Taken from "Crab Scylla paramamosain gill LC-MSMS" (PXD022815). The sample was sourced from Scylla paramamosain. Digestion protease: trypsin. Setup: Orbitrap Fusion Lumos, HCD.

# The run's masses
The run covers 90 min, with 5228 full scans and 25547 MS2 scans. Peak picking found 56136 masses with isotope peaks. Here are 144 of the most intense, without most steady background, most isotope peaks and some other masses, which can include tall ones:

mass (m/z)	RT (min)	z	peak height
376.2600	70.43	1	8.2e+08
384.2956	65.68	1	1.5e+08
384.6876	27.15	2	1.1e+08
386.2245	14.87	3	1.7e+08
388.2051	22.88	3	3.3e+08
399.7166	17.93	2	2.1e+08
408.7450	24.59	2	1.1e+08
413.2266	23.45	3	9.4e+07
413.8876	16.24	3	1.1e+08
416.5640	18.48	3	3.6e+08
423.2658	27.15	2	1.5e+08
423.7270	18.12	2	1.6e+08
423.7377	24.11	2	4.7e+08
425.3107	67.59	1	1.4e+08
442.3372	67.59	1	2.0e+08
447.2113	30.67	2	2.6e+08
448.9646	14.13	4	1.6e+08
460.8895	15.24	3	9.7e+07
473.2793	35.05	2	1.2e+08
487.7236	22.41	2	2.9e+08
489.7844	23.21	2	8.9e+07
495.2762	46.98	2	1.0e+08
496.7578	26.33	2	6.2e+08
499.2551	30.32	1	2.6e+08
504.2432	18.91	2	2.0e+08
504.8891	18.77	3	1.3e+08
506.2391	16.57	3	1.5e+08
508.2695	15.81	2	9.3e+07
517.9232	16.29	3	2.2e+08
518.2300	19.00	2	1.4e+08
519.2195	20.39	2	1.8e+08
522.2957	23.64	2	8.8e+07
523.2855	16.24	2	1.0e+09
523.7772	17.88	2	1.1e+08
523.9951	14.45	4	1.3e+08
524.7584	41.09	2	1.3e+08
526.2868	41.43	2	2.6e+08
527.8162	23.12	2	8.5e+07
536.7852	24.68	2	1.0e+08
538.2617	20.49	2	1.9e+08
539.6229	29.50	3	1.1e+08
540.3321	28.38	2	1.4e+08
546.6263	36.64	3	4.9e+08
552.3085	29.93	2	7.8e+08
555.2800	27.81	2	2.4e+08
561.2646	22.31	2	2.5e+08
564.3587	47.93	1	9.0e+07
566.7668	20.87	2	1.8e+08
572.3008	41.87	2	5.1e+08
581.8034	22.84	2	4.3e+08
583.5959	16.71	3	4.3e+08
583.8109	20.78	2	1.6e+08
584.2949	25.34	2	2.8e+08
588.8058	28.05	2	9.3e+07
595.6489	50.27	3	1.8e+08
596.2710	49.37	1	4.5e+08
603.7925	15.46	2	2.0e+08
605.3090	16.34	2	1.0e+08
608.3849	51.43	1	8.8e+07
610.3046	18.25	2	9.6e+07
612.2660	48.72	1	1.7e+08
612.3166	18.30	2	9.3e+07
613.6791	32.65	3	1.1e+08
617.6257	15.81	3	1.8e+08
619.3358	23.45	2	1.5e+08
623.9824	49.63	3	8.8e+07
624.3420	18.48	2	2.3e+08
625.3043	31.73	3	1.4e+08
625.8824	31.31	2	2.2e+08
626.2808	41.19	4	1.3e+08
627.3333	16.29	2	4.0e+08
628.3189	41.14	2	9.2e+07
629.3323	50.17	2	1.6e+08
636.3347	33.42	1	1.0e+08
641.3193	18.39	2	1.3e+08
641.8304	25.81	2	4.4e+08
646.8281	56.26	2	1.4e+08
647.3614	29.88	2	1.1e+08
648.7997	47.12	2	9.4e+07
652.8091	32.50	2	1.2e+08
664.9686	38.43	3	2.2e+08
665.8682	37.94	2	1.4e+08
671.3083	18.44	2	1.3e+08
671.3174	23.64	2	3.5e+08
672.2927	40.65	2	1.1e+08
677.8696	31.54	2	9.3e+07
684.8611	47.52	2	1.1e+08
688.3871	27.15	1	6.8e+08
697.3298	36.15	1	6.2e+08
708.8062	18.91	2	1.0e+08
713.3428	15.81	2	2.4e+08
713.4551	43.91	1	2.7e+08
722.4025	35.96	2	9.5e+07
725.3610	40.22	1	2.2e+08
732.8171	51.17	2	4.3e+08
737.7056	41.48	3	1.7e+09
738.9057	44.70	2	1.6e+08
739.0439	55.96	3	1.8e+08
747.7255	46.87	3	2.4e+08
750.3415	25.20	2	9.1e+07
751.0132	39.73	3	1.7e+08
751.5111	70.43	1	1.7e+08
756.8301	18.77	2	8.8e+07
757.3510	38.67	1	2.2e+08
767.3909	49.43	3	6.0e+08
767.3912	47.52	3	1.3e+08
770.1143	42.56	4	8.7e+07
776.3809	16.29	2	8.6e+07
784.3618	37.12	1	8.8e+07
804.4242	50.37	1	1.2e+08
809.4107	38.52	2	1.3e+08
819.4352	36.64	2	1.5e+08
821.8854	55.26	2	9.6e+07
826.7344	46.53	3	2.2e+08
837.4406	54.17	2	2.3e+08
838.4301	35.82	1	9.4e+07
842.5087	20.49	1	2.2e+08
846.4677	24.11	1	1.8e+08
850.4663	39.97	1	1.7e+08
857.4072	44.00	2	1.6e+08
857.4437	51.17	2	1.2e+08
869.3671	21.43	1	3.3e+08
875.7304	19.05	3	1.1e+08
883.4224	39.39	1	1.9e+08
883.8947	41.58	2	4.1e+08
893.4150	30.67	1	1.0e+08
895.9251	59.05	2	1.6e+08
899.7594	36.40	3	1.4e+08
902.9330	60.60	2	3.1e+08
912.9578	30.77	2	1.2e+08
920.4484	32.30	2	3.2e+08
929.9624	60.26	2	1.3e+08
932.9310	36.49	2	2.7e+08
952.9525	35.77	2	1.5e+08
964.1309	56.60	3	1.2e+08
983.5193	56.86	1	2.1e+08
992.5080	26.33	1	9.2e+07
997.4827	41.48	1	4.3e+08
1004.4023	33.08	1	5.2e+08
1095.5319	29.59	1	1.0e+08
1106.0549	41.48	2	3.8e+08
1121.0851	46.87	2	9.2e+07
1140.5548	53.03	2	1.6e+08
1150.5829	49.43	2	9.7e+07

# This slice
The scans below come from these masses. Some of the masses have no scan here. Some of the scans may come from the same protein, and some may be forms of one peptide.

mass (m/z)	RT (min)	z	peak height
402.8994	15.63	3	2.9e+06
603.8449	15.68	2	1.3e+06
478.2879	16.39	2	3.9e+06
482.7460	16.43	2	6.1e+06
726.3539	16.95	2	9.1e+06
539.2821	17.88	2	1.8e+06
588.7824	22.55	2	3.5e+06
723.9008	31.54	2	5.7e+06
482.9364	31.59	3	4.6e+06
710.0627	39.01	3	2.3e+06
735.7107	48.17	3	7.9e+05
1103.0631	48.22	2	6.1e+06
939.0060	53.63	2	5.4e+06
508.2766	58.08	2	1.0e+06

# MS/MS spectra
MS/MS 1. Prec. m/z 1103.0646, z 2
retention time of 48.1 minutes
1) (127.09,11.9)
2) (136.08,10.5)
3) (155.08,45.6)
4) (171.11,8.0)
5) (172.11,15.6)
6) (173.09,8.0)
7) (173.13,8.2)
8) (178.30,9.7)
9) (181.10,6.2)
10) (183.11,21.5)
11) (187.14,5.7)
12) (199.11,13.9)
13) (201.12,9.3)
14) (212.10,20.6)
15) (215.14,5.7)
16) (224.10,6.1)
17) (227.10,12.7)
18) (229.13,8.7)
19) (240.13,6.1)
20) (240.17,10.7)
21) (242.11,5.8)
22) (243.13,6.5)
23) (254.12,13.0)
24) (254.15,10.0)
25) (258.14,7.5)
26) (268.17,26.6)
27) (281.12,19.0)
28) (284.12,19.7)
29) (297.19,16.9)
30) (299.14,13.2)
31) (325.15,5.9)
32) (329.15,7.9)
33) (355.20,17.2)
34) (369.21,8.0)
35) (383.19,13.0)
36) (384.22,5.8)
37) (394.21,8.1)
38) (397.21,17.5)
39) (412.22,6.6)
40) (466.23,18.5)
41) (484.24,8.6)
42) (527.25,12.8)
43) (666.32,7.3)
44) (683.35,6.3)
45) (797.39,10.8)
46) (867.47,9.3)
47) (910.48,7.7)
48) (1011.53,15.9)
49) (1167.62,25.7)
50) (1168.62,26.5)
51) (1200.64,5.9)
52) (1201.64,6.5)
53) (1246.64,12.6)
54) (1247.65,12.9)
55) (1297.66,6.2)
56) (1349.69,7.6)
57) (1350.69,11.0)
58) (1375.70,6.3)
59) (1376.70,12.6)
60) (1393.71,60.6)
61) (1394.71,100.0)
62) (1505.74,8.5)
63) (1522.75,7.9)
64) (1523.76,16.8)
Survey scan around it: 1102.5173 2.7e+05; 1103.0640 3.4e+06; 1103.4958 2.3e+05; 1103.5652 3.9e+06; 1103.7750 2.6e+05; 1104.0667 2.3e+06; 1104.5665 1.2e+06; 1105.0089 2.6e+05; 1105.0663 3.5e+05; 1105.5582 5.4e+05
Ion assignments: {"y2 +YF": 329.15, "y4 +PT": 527.25, "y5 +R": 683.35, "y6 +N": 797.39, "y7 +I": 910.48, "y8 +T": 1011.53, "y10 +GV": 1167.62, "y12 +PE": 1393.71, "b2 +VT": 201.12, "y5-NH3": 666.32, "y12-H2O": 1375.70, "y12-NH3": 1376.70, "b2-H2O": 183.11, "b3-H2O": 254.15, "b16-NH3": 1505.74, "a2": 173.13, "GPG internal": 212.10, "SGP-H2O internal": 224.10, "GVT-H2O internal": 240.13, "SGP internal": 242.11, "GVT internal": 258.14, "PGL internal": 268.17, "PEG internal": 284.12, "SGPG internal": 299.14, "PEGV internal": 383.19, "PGLE internal": 397.21, "PEGVT internal": 484.24, "imm(Y)": 136.08, "y10+i": 1168.62, "y12+i": 1394.71}
Top hit: VTASGPGLEPEGVTINRPTYF (very likely)

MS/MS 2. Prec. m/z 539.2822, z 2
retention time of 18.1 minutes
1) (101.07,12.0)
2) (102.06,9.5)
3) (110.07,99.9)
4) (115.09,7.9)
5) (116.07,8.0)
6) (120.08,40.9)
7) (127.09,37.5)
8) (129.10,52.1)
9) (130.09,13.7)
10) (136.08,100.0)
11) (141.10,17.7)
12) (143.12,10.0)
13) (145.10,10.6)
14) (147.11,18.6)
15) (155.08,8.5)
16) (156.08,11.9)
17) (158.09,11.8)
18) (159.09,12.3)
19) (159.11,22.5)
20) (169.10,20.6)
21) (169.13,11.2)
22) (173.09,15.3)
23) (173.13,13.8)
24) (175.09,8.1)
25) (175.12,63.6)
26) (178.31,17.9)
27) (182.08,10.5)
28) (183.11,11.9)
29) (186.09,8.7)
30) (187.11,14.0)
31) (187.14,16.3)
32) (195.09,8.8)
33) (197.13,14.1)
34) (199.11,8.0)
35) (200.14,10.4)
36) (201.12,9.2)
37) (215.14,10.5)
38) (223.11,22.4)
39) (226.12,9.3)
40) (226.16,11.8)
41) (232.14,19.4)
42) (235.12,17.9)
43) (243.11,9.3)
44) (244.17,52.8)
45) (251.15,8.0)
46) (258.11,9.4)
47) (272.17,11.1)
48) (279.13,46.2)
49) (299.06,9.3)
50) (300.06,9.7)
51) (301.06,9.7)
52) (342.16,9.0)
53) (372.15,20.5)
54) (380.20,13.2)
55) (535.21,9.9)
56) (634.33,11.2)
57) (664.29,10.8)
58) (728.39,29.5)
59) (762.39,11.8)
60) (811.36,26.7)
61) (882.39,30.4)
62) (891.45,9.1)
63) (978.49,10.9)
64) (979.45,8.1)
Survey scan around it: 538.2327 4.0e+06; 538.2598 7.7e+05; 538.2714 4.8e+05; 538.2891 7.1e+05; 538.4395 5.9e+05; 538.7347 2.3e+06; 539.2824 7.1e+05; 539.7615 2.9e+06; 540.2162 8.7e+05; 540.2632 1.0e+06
Ion assignments: {"y1 +K": 147.11, "y2 +P": 244.17, "y7": 728.39, "y8 +Y": 891.45, "y9 +S": 978.49, "b2 +VS": 187.11, "y1-H2O": 129.10, "y1-NH3": 130.09, "y2-H2O": 226.16, "b2-H2O": 169.10, "a2": 159.11, "GGQ internal": 243.11, "GGQE internal": 372.15, "imm(Q)": 101.07, "imm(E)": 102.06, "imm(Y)": 136.08}
Top hit: VSYGGQEIPK (near certain)

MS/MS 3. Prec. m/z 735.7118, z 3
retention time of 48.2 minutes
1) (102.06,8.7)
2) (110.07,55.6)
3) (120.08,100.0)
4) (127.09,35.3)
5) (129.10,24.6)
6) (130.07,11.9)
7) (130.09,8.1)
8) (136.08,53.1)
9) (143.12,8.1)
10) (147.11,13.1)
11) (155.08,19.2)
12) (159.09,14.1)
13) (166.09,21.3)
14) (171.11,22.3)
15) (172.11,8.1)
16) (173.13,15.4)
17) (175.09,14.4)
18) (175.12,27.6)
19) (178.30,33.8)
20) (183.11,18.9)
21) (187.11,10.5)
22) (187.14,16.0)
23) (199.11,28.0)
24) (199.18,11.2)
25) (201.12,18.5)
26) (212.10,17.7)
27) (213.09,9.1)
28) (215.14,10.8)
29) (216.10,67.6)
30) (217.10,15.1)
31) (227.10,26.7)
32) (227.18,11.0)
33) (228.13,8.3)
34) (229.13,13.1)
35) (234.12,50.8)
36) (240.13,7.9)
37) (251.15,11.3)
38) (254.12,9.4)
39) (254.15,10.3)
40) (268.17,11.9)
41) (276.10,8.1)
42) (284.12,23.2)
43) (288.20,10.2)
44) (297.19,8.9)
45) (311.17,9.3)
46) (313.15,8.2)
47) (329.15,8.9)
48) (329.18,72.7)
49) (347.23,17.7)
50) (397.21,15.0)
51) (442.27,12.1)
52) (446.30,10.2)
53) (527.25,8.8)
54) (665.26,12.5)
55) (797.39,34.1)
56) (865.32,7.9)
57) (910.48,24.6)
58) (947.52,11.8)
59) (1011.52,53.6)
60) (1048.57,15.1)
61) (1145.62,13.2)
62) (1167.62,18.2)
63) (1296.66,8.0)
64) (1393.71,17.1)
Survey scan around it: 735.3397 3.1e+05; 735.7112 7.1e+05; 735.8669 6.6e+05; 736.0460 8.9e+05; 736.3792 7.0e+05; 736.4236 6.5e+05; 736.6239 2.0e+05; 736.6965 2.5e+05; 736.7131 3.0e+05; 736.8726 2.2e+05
The same neutral mass as scan 1, at another charge and at about the same time. Shared peaks include scan 1's b2, y2, y4, y6, y7, y8, y10 and y12.
Ion assignments: {"y1 +F": 166.09, "y2 +Y": 329.15, "y4 +PT": 527.25, "y6 +NR": 797.39, "y7 +I": 910.48, "y8 +T": 1011.52, "y10 +GV": 1167.62, "y11 +E": 1296.66, "y12 +P": 1393.71, "b2 +VT": 201.12, "b2-H2O": 183.11, "b3-H2O": 254.15, "a2": 173.13, "GPG internal": 212.10, "ASG internal": 216.10, "PGL internal": 268.17, "PEG internal": 284.12, "TIN-H2O internal": 311.17, "ASGP internal": 313.15, "TIN internal": 329.18, "PGLE internal": 397.21, "imm(E)": 102.06, "imm(F)": 120.08, "imm(Y)": 136.08}
Top hit: VTASGPGLEPEGVTINRPTYF (near certain)

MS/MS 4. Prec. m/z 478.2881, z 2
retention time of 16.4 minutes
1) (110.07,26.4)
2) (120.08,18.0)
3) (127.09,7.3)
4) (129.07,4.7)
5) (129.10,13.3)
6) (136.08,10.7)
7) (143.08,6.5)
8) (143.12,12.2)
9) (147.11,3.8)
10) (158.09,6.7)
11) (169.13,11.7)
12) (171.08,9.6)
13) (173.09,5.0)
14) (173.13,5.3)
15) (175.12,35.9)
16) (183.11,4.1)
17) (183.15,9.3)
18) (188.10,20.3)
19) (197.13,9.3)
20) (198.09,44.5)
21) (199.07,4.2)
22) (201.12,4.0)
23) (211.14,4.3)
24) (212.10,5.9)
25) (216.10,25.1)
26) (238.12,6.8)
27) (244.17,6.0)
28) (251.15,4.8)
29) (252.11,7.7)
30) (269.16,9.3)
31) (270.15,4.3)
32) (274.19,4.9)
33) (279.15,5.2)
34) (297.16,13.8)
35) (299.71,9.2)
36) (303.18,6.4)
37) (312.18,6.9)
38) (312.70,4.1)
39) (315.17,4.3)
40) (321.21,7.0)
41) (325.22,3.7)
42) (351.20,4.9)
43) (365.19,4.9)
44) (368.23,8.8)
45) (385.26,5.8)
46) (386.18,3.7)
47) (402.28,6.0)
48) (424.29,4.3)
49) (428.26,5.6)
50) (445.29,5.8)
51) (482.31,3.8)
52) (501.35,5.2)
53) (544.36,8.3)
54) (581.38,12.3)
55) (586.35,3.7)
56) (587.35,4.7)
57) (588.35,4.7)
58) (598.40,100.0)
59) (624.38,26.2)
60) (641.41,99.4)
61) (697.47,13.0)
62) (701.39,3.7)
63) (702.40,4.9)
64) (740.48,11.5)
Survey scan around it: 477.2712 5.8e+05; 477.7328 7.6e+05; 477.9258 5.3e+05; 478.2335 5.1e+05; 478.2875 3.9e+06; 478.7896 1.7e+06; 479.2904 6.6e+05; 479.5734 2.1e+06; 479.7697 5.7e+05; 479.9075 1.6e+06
Ion assignments: {"y1 +R": 175.12, "y2 +V": 274.19, "y3 +K(carb)": 445.29, "y4 +V": 544.36, "y5 +P": 641.41, "y5^2": 321.21, "y6 +V": 740.48, "b2 +NT": 216.10, "b3 +V": 315.17, "y1-NH3": 158.09, "y3-NH3": 428.26, "y5-NH3": 624.38, "y5-NH3^2": 312.70, "b2-H2O": 198.09, "b2-NH3": 199.07, "b3-H2O": 297.16, "a2": 188.10, "VP-CO internal": 169.13, "TV-CO internal": 173.13, "TV-H2O internal": 183.11, "VP internal": 197.13, "TV internal": 201.12, "PVK(carb) internal": 368.23}
Top hit: NTVPVK(carb)VR (very likely)

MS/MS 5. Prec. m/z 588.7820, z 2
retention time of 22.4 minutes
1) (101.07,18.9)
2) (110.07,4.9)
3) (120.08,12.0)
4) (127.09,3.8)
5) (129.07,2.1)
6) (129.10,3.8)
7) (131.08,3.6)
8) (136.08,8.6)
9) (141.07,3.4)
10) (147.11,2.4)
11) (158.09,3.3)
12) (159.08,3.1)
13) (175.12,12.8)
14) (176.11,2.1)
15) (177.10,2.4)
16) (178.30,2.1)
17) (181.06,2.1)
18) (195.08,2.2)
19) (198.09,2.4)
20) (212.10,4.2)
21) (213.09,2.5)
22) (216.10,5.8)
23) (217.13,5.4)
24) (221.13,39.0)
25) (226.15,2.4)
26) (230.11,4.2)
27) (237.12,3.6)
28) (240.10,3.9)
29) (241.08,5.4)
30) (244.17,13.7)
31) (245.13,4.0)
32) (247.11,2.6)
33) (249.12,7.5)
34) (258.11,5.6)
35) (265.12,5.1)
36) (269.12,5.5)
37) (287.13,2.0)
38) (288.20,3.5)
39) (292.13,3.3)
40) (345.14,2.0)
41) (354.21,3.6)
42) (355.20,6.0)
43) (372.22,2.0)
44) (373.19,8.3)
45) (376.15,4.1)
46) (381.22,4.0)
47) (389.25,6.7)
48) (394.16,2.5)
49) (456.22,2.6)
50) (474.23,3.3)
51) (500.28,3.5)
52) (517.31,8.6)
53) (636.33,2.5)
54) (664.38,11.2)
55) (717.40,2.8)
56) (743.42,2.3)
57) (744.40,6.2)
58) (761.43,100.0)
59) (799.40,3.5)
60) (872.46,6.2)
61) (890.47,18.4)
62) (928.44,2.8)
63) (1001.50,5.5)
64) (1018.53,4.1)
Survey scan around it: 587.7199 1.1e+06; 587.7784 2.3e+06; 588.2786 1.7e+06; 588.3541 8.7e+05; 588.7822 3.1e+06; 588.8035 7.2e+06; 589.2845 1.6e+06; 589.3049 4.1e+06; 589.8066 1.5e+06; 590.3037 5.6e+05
Ion assignments: {"y1 +K": 147.11, "y2 +P": 244.17, "y3 +Q": 372.22, "y5 +TY": 636.33, "y6 +Y": 799.40, "y7 +E": 928.44, "b2 +TF": 249.12, "y1-H2O": 129.10, "y2-H2O": 226.15, "y3-H2O": 354.21, "y3-NH3": 355.20, "a2": 221.13, "EYT-H2O internal": 376.15, "EYT internal": 394.16, "imm(Q)": 101.07, "imm(F)": 120.08, "imm(Y)": 136.08}
Top hit: TFEYTYQPK (very likely)

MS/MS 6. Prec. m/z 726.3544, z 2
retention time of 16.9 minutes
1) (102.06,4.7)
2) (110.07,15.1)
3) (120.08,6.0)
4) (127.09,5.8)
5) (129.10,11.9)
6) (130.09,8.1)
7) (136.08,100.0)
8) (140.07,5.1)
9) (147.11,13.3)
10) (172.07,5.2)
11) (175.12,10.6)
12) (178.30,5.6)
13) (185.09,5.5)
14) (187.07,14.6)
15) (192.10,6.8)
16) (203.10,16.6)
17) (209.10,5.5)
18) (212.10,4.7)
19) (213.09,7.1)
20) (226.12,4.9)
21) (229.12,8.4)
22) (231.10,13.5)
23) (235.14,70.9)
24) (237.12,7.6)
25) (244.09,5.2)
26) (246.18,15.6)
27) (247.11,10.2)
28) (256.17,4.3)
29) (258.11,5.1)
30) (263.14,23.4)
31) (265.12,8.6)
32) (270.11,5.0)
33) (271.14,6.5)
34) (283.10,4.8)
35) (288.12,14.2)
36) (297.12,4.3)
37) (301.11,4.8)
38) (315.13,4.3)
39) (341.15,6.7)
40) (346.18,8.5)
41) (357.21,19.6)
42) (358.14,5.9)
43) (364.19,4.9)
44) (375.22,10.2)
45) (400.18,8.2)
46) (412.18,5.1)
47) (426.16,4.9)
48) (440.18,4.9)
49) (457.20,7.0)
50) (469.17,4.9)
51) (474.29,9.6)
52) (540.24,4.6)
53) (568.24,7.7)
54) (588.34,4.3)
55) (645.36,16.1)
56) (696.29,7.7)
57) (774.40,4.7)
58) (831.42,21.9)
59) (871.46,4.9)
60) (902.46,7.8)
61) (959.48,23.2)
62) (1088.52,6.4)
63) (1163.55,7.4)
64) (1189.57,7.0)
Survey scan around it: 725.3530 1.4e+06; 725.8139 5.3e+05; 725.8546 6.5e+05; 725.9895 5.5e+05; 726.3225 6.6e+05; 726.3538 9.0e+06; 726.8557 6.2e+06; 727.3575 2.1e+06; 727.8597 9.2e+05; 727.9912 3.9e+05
Ion assignments: {"y1 +K": 147.11, "y2 +V": 246.18, "y3 +E": 375.22, "y4 +V": 474.29, "y5 +N": 588.34, "y6 +G": 645.36, "y7 +E": 774.40, "y8 +G": 831.42, "y9 +A": 902.46, "y10 +G": 959.48, "y11 +E": 1088.52, "y12 +T": 1189.57, "b2 +VY": 263.14, "b3 +T": 364.19, "y1-H2O": 129.10, "y1-NH3": 130.09, "y3-H2O": 357.21, "b3-H2O": 346.18, "a2": 235.14, "GN internal": 172.07, "EG internal": 187.07, "TE-CO internal": 203.10, "TE-H2O internal": 213.09, "VE internal": 229.12, "TE internal": 231.10, "YT-CO internal": 237.12, "GEG internal": 244.09, "YT-H2O internal": 247.11, "EGA internal": 258.11, "YT internal": 265.12, "TEG-H2O internal": 270.11, "GNV internal": 271.14, "EGN-H2O internal": 283.10, "TEG internal": 288.12, "EGN internal": 301.11, "EGAG internal": 315.13, "GEGN internal": 358.14, "EGNV internal": 400.18, "imm(E)": 102.06, "imm(Y)": 136.08}
Top hit: VYTEGAGEGNVEVK (near certain)

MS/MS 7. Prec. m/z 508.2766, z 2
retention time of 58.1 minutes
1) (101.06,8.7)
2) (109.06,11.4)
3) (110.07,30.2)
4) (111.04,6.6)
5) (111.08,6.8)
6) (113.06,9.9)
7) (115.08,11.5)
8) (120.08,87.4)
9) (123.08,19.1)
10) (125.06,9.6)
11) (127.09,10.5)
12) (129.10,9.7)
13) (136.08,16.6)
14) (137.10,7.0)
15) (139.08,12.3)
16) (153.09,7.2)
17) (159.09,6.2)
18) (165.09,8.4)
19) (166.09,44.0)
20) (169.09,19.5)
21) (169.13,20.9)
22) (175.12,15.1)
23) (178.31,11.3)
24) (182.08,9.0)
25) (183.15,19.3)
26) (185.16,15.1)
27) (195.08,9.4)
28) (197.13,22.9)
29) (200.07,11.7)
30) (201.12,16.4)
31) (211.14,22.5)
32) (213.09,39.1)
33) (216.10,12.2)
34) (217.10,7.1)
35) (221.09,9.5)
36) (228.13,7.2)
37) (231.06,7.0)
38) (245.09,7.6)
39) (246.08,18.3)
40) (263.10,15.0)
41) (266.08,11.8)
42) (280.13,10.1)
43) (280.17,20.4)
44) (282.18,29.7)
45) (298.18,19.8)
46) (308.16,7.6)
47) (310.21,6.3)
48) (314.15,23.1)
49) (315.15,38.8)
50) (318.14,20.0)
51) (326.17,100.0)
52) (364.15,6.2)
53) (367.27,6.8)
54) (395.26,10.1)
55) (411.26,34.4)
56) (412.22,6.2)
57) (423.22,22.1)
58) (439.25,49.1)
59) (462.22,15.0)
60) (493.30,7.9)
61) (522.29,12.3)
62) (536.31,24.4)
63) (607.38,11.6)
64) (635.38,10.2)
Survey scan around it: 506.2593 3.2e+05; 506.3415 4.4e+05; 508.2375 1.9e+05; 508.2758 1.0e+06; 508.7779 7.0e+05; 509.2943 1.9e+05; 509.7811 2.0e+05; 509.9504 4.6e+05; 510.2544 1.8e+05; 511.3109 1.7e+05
Ion assignments: {"y1 +F": 166.09, "y2 +N": 280.13, "b2 +LP": 211.14, "b3 +D": 326.17, "b4 +L": 439.25, "b5 +P": 536.31, "b6 +V": 635.38, "y2-NH3": 263.10, "y3-NH3": 364.15, "b3-H2O": 308.16, "a2": 183.15, "a3": 298.18, "a4": 411.26, "a6": 607.38, "LPV internal": 310.21, "PVTN internal": 412.22, "PDLP internal": 423.22, "PDLPV internal": 522.29, "imm(F)": 120.08}
Top hit: LPDLPVTNF (near certain)

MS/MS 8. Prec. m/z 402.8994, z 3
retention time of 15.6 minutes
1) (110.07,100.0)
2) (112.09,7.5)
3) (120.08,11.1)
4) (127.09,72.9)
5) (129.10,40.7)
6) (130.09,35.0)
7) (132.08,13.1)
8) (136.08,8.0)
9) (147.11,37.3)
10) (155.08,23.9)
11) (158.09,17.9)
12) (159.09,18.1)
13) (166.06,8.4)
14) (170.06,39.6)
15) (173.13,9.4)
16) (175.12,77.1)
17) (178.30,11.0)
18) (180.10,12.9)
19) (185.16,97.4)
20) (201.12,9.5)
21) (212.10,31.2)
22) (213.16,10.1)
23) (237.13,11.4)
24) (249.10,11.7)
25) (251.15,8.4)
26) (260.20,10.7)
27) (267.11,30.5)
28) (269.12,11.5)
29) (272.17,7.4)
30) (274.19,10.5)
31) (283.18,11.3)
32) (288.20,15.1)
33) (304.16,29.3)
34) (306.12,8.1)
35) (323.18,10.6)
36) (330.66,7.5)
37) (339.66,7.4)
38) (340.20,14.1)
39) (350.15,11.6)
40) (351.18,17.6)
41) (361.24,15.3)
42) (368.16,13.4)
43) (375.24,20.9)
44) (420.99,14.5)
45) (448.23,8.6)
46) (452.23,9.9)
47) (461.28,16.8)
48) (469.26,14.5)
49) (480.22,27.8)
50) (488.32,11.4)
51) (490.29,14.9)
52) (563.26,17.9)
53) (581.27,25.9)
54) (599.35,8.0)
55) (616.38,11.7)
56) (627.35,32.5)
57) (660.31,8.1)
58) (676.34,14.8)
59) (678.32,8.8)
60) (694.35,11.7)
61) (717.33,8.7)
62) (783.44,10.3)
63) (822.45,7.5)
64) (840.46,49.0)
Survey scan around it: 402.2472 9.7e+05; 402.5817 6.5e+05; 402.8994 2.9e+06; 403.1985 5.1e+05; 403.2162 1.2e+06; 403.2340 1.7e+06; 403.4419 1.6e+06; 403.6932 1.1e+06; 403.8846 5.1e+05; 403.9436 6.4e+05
Ion assignments: {"y1 +K": 147.11, "y2 +I": 260.20, "y3 +T": 361.24, "y4 +E": 490.29, "y5 +H": 627.35, "y7 +GV": 783.44, "y8 +G": 840.46, "y9^2 +P": 469.26, "b2 +VI": 213.16, "y1-H2O": 129.10, "y1-NH3": 130.09, "y4-NH3^2": 237.13, "y8-H2O": 822.45, "a2": 185.16, "GPG internal": 212.10, "GPGG internal": 269.12, "HET-H2O internal": 350.15, "GGVH internal": 351.18, "HET internal": 368.16, "PGGVH internal": 448.23, "imm(H)": 110.07}
Top hit: VIGPGGVHETIK (near certain)

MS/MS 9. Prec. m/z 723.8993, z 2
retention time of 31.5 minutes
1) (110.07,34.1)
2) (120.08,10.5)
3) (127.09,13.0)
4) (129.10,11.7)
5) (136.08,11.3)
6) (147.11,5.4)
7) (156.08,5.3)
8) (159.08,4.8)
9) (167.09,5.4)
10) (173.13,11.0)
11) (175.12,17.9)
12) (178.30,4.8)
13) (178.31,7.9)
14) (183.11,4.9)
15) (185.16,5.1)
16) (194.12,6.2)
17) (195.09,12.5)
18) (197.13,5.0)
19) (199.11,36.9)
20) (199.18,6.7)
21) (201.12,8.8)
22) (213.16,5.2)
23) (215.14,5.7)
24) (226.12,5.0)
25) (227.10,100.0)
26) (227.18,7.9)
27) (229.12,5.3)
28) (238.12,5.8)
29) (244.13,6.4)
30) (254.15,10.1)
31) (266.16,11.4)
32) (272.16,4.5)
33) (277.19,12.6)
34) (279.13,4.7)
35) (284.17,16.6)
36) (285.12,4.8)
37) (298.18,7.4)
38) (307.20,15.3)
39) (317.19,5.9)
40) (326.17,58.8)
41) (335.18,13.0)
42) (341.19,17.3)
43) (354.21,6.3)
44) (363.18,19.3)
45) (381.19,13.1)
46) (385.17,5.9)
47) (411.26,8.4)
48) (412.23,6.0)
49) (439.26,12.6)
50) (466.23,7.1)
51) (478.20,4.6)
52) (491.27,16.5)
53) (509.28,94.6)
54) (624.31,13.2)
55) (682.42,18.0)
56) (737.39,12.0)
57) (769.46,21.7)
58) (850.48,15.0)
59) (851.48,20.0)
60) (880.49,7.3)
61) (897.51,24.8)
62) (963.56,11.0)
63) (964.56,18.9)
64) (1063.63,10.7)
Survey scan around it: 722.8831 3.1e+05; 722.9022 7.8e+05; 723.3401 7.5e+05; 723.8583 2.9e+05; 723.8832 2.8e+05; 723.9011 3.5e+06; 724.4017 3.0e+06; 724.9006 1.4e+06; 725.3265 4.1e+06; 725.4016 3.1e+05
Ion assignments: {"y1 +K": 147.11, "y2 +H": 284.17, "y3 +G": 341.19, "y4 +A": 412.23, "y5 +P": 509.28, "y6 +D": 624.31, "y7 +L": 737.39, "y8 +I": 850.48, "y9 +I": 963.56, "b2 +GT": 159.08, "b4 +PE": 385.17, "y1-H2O": 129.10, "y2-H2O": 266.16, "b3-H2O": 238.12, "b5-H2O": 466.23, "PAG internal": 226.12, "PEV internal": 326.17, "PAGH internal": 363.18, "PEVI internal": 439.26, "imm(H)": 110.07}
Top hit: GTPEVIILDPAGHK (near certain)

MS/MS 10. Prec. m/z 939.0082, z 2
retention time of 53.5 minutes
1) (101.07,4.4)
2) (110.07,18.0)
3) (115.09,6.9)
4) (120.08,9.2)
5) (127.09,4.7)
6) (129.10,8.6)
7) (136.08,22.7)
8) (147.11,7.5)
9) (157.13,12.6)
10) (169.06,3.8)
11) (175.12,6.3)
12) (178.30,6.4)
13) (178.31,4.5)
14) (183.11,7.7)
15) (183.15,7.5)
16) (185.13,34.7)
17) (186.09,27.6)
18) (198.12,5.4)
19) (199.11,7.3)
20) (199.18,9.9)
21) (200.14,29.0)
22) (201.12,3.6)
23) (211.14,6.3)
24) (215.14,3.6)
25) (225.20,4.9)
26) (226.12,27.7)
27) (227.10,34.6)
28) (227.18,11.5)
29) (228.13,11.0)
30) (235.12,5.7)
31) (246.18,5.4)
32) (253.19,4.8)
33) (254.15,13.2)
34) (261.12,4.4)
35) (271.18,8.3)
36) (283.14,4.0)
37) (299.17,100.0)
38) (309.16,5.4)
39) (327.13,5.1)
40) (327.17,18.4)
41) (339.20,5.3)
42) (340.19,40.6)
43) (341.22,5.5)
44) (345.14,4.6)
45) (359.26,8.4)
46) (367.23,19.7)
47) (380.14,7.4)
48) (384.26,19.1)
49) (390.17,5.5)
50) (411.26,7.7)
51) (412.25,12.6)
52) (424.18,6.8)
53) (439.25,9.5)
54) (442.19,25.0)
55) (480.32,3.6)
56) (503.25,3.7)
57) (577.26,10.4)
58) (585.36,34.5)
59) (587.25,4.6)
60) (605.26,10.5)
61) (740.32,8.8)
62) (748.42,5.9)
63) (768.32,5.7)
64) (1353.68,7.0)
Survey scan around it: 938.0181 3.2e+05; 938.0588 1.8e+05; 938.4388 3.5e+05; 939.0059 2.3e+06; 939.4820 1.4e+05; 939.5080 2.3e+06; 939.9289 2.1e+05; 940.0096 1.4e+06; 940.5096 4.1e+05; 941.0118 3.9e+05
Ion assignments: {"y1 +K": 147.11, "y2 +V": 246.18, "y3 +L": 359.26, "y5 +PE": 585.36, "y6 +Y": 748.42, "b2 +IA": 185.13, "b3 +N": 299.17, "b4 +I": 412.25, "y1-H2O": 129.10, "a2": 157.13, "a3": 271.18, "a4": 384.26, "PQT-H2O internal": 309.16, "QTD-H2O internal": 327.13, "PQT internal": 327.17, "LPQ internal": 339.20, "PEL internal": 340.19, "NIL internal": 341.22, "QTD internal": 345.14, "TDY internal": 380.14, "YPE internal": 390.17, "PELV internal": 439.25, "PQTD internal": 442.19, "YPEL internal": 503.25, "PQTDY internal": 605.26, "PQTDYY internal": 768.32, "imm(Q)": 101.07, "imm(Y)": 136.08}
Top hit: IANILPQTDYYPELVK (near certain)

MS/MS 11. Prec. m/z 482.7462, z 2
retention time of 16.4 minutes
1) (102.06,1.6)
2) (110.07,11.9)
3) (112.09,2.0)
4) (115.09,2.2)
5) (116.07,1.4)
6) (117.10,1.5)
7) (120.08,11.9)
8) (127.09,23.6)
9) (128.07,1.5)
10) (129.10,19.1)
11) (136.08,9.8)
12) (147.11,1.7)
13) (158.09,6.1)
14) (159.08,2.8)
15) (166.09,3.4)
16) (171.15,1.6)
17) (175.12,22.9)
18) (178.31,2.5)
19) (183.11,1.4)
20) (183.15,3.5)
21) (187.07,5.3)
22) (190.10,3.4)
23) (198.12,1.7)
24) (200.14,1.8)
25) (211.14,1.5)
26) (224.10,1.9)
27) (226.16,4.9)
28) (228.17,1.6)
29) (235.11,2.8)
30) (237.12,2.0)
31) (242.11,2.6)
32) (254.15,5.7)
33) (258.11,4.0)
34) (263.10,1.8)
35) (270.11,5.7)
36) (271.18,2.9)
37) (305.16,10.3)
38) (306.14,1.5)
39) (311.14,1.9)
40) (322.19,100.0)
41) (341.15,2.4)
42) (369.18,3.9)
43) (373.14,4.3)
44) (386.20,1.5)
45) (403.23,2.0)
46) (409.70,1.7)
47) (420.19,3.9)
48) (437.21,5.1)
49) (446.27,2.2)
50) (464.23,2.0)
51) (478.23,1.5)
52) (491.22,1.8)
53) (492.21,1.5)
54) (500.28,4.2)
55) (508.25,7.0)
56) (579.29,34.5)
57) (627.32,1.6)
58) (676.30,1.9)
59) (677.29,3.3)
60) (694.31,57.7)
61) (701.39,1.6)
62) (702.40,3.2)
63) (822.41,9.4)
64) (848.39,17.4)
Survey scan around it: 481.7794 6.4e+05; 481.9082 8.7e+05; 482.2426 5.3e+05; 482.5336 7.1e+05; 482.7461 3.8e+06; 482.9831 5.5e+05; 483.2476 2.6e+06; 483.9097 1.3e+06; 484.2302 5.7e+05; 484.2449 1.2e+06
Ion assignments: {"y1 +R": 175.12, "y2 +F": 322.19, "y3 +D": 437.21, "y4 +A": 508.25, "y5 +A": 579.29, "y6 +D": 694.31, "y7 +K": 822.41, "b2 +(carb)-VK": 271.18, "b3 +D": 386.20, "y1-NH3": 158.09, "y2-NH3": 305.16, "y3-NH3": 420.19, "y4-NH3": 491.22, "y6-H2O": 676.30, "y6-NH3": 677.29, "b2-NH3": 254.15, "b3-NH3": 369.18, "a1": 115.09, "DA-CO internal": 159.08, "DA internal": 187.07, "DF-CO internal": 235.11, "DAA internal": 258.11, "DF internal": 263.10, "DAAD internal": 373.14, "imm(R-NH3)": 112.09, "imm(F)": 120.08}
Top hit: (carb)-VKDAADFR (toss-up); VK(carb)DAADFR (toss-up)
Too few site-determining ions to place the modification firmly.

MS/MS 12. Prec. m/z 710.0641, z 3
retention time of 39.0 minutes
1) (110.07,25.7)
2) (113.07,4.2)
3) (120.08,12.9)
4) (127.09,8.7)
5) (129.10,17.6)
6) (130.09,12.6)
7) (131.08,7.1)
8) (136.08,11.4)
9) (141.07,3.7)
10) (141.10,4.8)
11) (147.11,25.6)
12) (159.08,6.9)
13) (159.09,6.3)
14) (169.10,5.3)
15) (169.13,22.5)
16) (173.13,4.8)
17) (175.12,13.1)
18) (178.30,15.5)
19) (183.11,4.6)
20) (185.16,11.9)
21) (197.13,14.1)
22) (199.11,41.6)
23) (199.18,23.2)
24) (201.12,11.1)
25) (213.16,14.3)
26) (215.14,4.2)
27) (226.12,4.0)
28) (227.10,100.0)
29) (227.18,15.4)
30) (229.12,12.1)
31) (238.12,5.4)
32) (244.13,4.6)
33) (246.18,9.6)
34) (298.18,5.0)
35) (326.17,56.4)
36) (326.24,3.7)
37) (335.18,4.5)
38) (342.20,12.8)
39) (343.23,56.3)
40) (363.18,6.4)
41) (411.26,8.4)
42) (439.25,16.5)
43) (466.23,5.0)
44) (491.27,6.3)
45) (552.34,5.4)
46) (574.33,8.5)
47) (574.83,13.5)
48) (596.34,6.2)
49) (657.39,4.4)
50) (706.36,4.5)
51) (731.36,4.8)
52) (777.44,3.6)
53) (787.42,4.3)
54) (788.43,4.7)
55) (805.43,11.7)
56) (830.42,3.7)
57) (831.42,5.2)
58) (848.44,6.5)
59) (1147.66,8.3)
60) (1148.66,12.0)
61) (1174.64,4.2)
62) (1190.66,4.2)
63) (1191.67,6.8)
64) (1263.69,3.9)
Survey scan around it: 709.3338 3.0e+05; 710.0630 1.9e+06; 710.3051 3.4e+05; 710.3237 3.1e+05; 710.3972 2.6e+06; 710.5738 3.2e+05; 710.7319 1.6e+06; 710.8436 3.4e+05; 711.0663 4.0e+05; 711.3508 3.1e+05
Ion assignments: nothing assigned
Top hit: no reliable match

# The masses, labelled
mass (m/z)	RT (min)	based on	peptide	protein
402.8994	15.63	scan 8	VIGPGGVHETIK	Calponin-homology (CH) domain-containing protein (A0AAW0TUK1)
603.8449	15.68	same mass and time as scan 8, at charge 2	VIGPGGVHETIK	Calponin-homology (CH) domain-containing protein (A0AAW0TUK1)
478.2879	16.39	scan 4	NTVPVK(carb)VR	Calponin-homology (CH) domain-containing protein (A0AAW0TUK1)
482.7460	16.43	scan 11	(carb)-VKDAADFR (site uncertain)	Calponin-homology (CH) domain-containing protein (A0AAW0TUK1)
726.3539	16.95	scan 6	VYTEGAGEGNVEVK	Calponin-homology (CH) domain-containing protein (A0AAW0TUK1)
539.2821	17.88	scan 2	VSYGGQEIPK	Calponin-homology (CH) domain-containing protein (A0AAW0TUK1)
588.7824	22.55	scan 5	TFEYTYQPK	Calponin-homology (CH) domain-containing protein (A0AAW0TUK1)
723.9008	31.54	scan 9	GTPEVIILDPAGHK	Calponin-homology (CH) domain-containing protein (A0AAW0TUK1)
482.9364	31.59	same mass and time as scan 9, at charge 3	GTPEVIILDPAGHK	Calponin-homology (CH) domain-containing protein (A0AAW0TUK1)
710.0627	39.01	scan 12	unassigned	-
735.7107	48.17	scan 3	VTASGPGLEPEGVTINRPTYF	Calponin-homology (CH) domain-containing protein (A0AAW0TUK1)
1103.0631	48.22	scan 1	VTASGPGLEPEGVTINRPTYF	Calponin-homology (CH) domain-containing protein (A0AAW0TUK1)
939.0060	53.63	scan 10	IANILPQTDYYPELVK	Calponin-homology (CH) domain-containing protein (A0AAW0TUK1)
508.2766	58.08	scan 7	LPDLPVTNF	Calponin-homology (CH) domain-containing protein (A0AAW0TUK1)

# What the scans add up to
- Scans 1, 2, 3, 4, 5, 6, 7, 8, 9, 10 and 11: 10 peptides of Calponin-homology (CH) domain-containing protein (O3P69_012876, A0AAW0TUK1). These scans cover residues 174-182, 378-398, 408-429, 491-524, 532-540, 549-558 and 653-668 of its 1153 residues.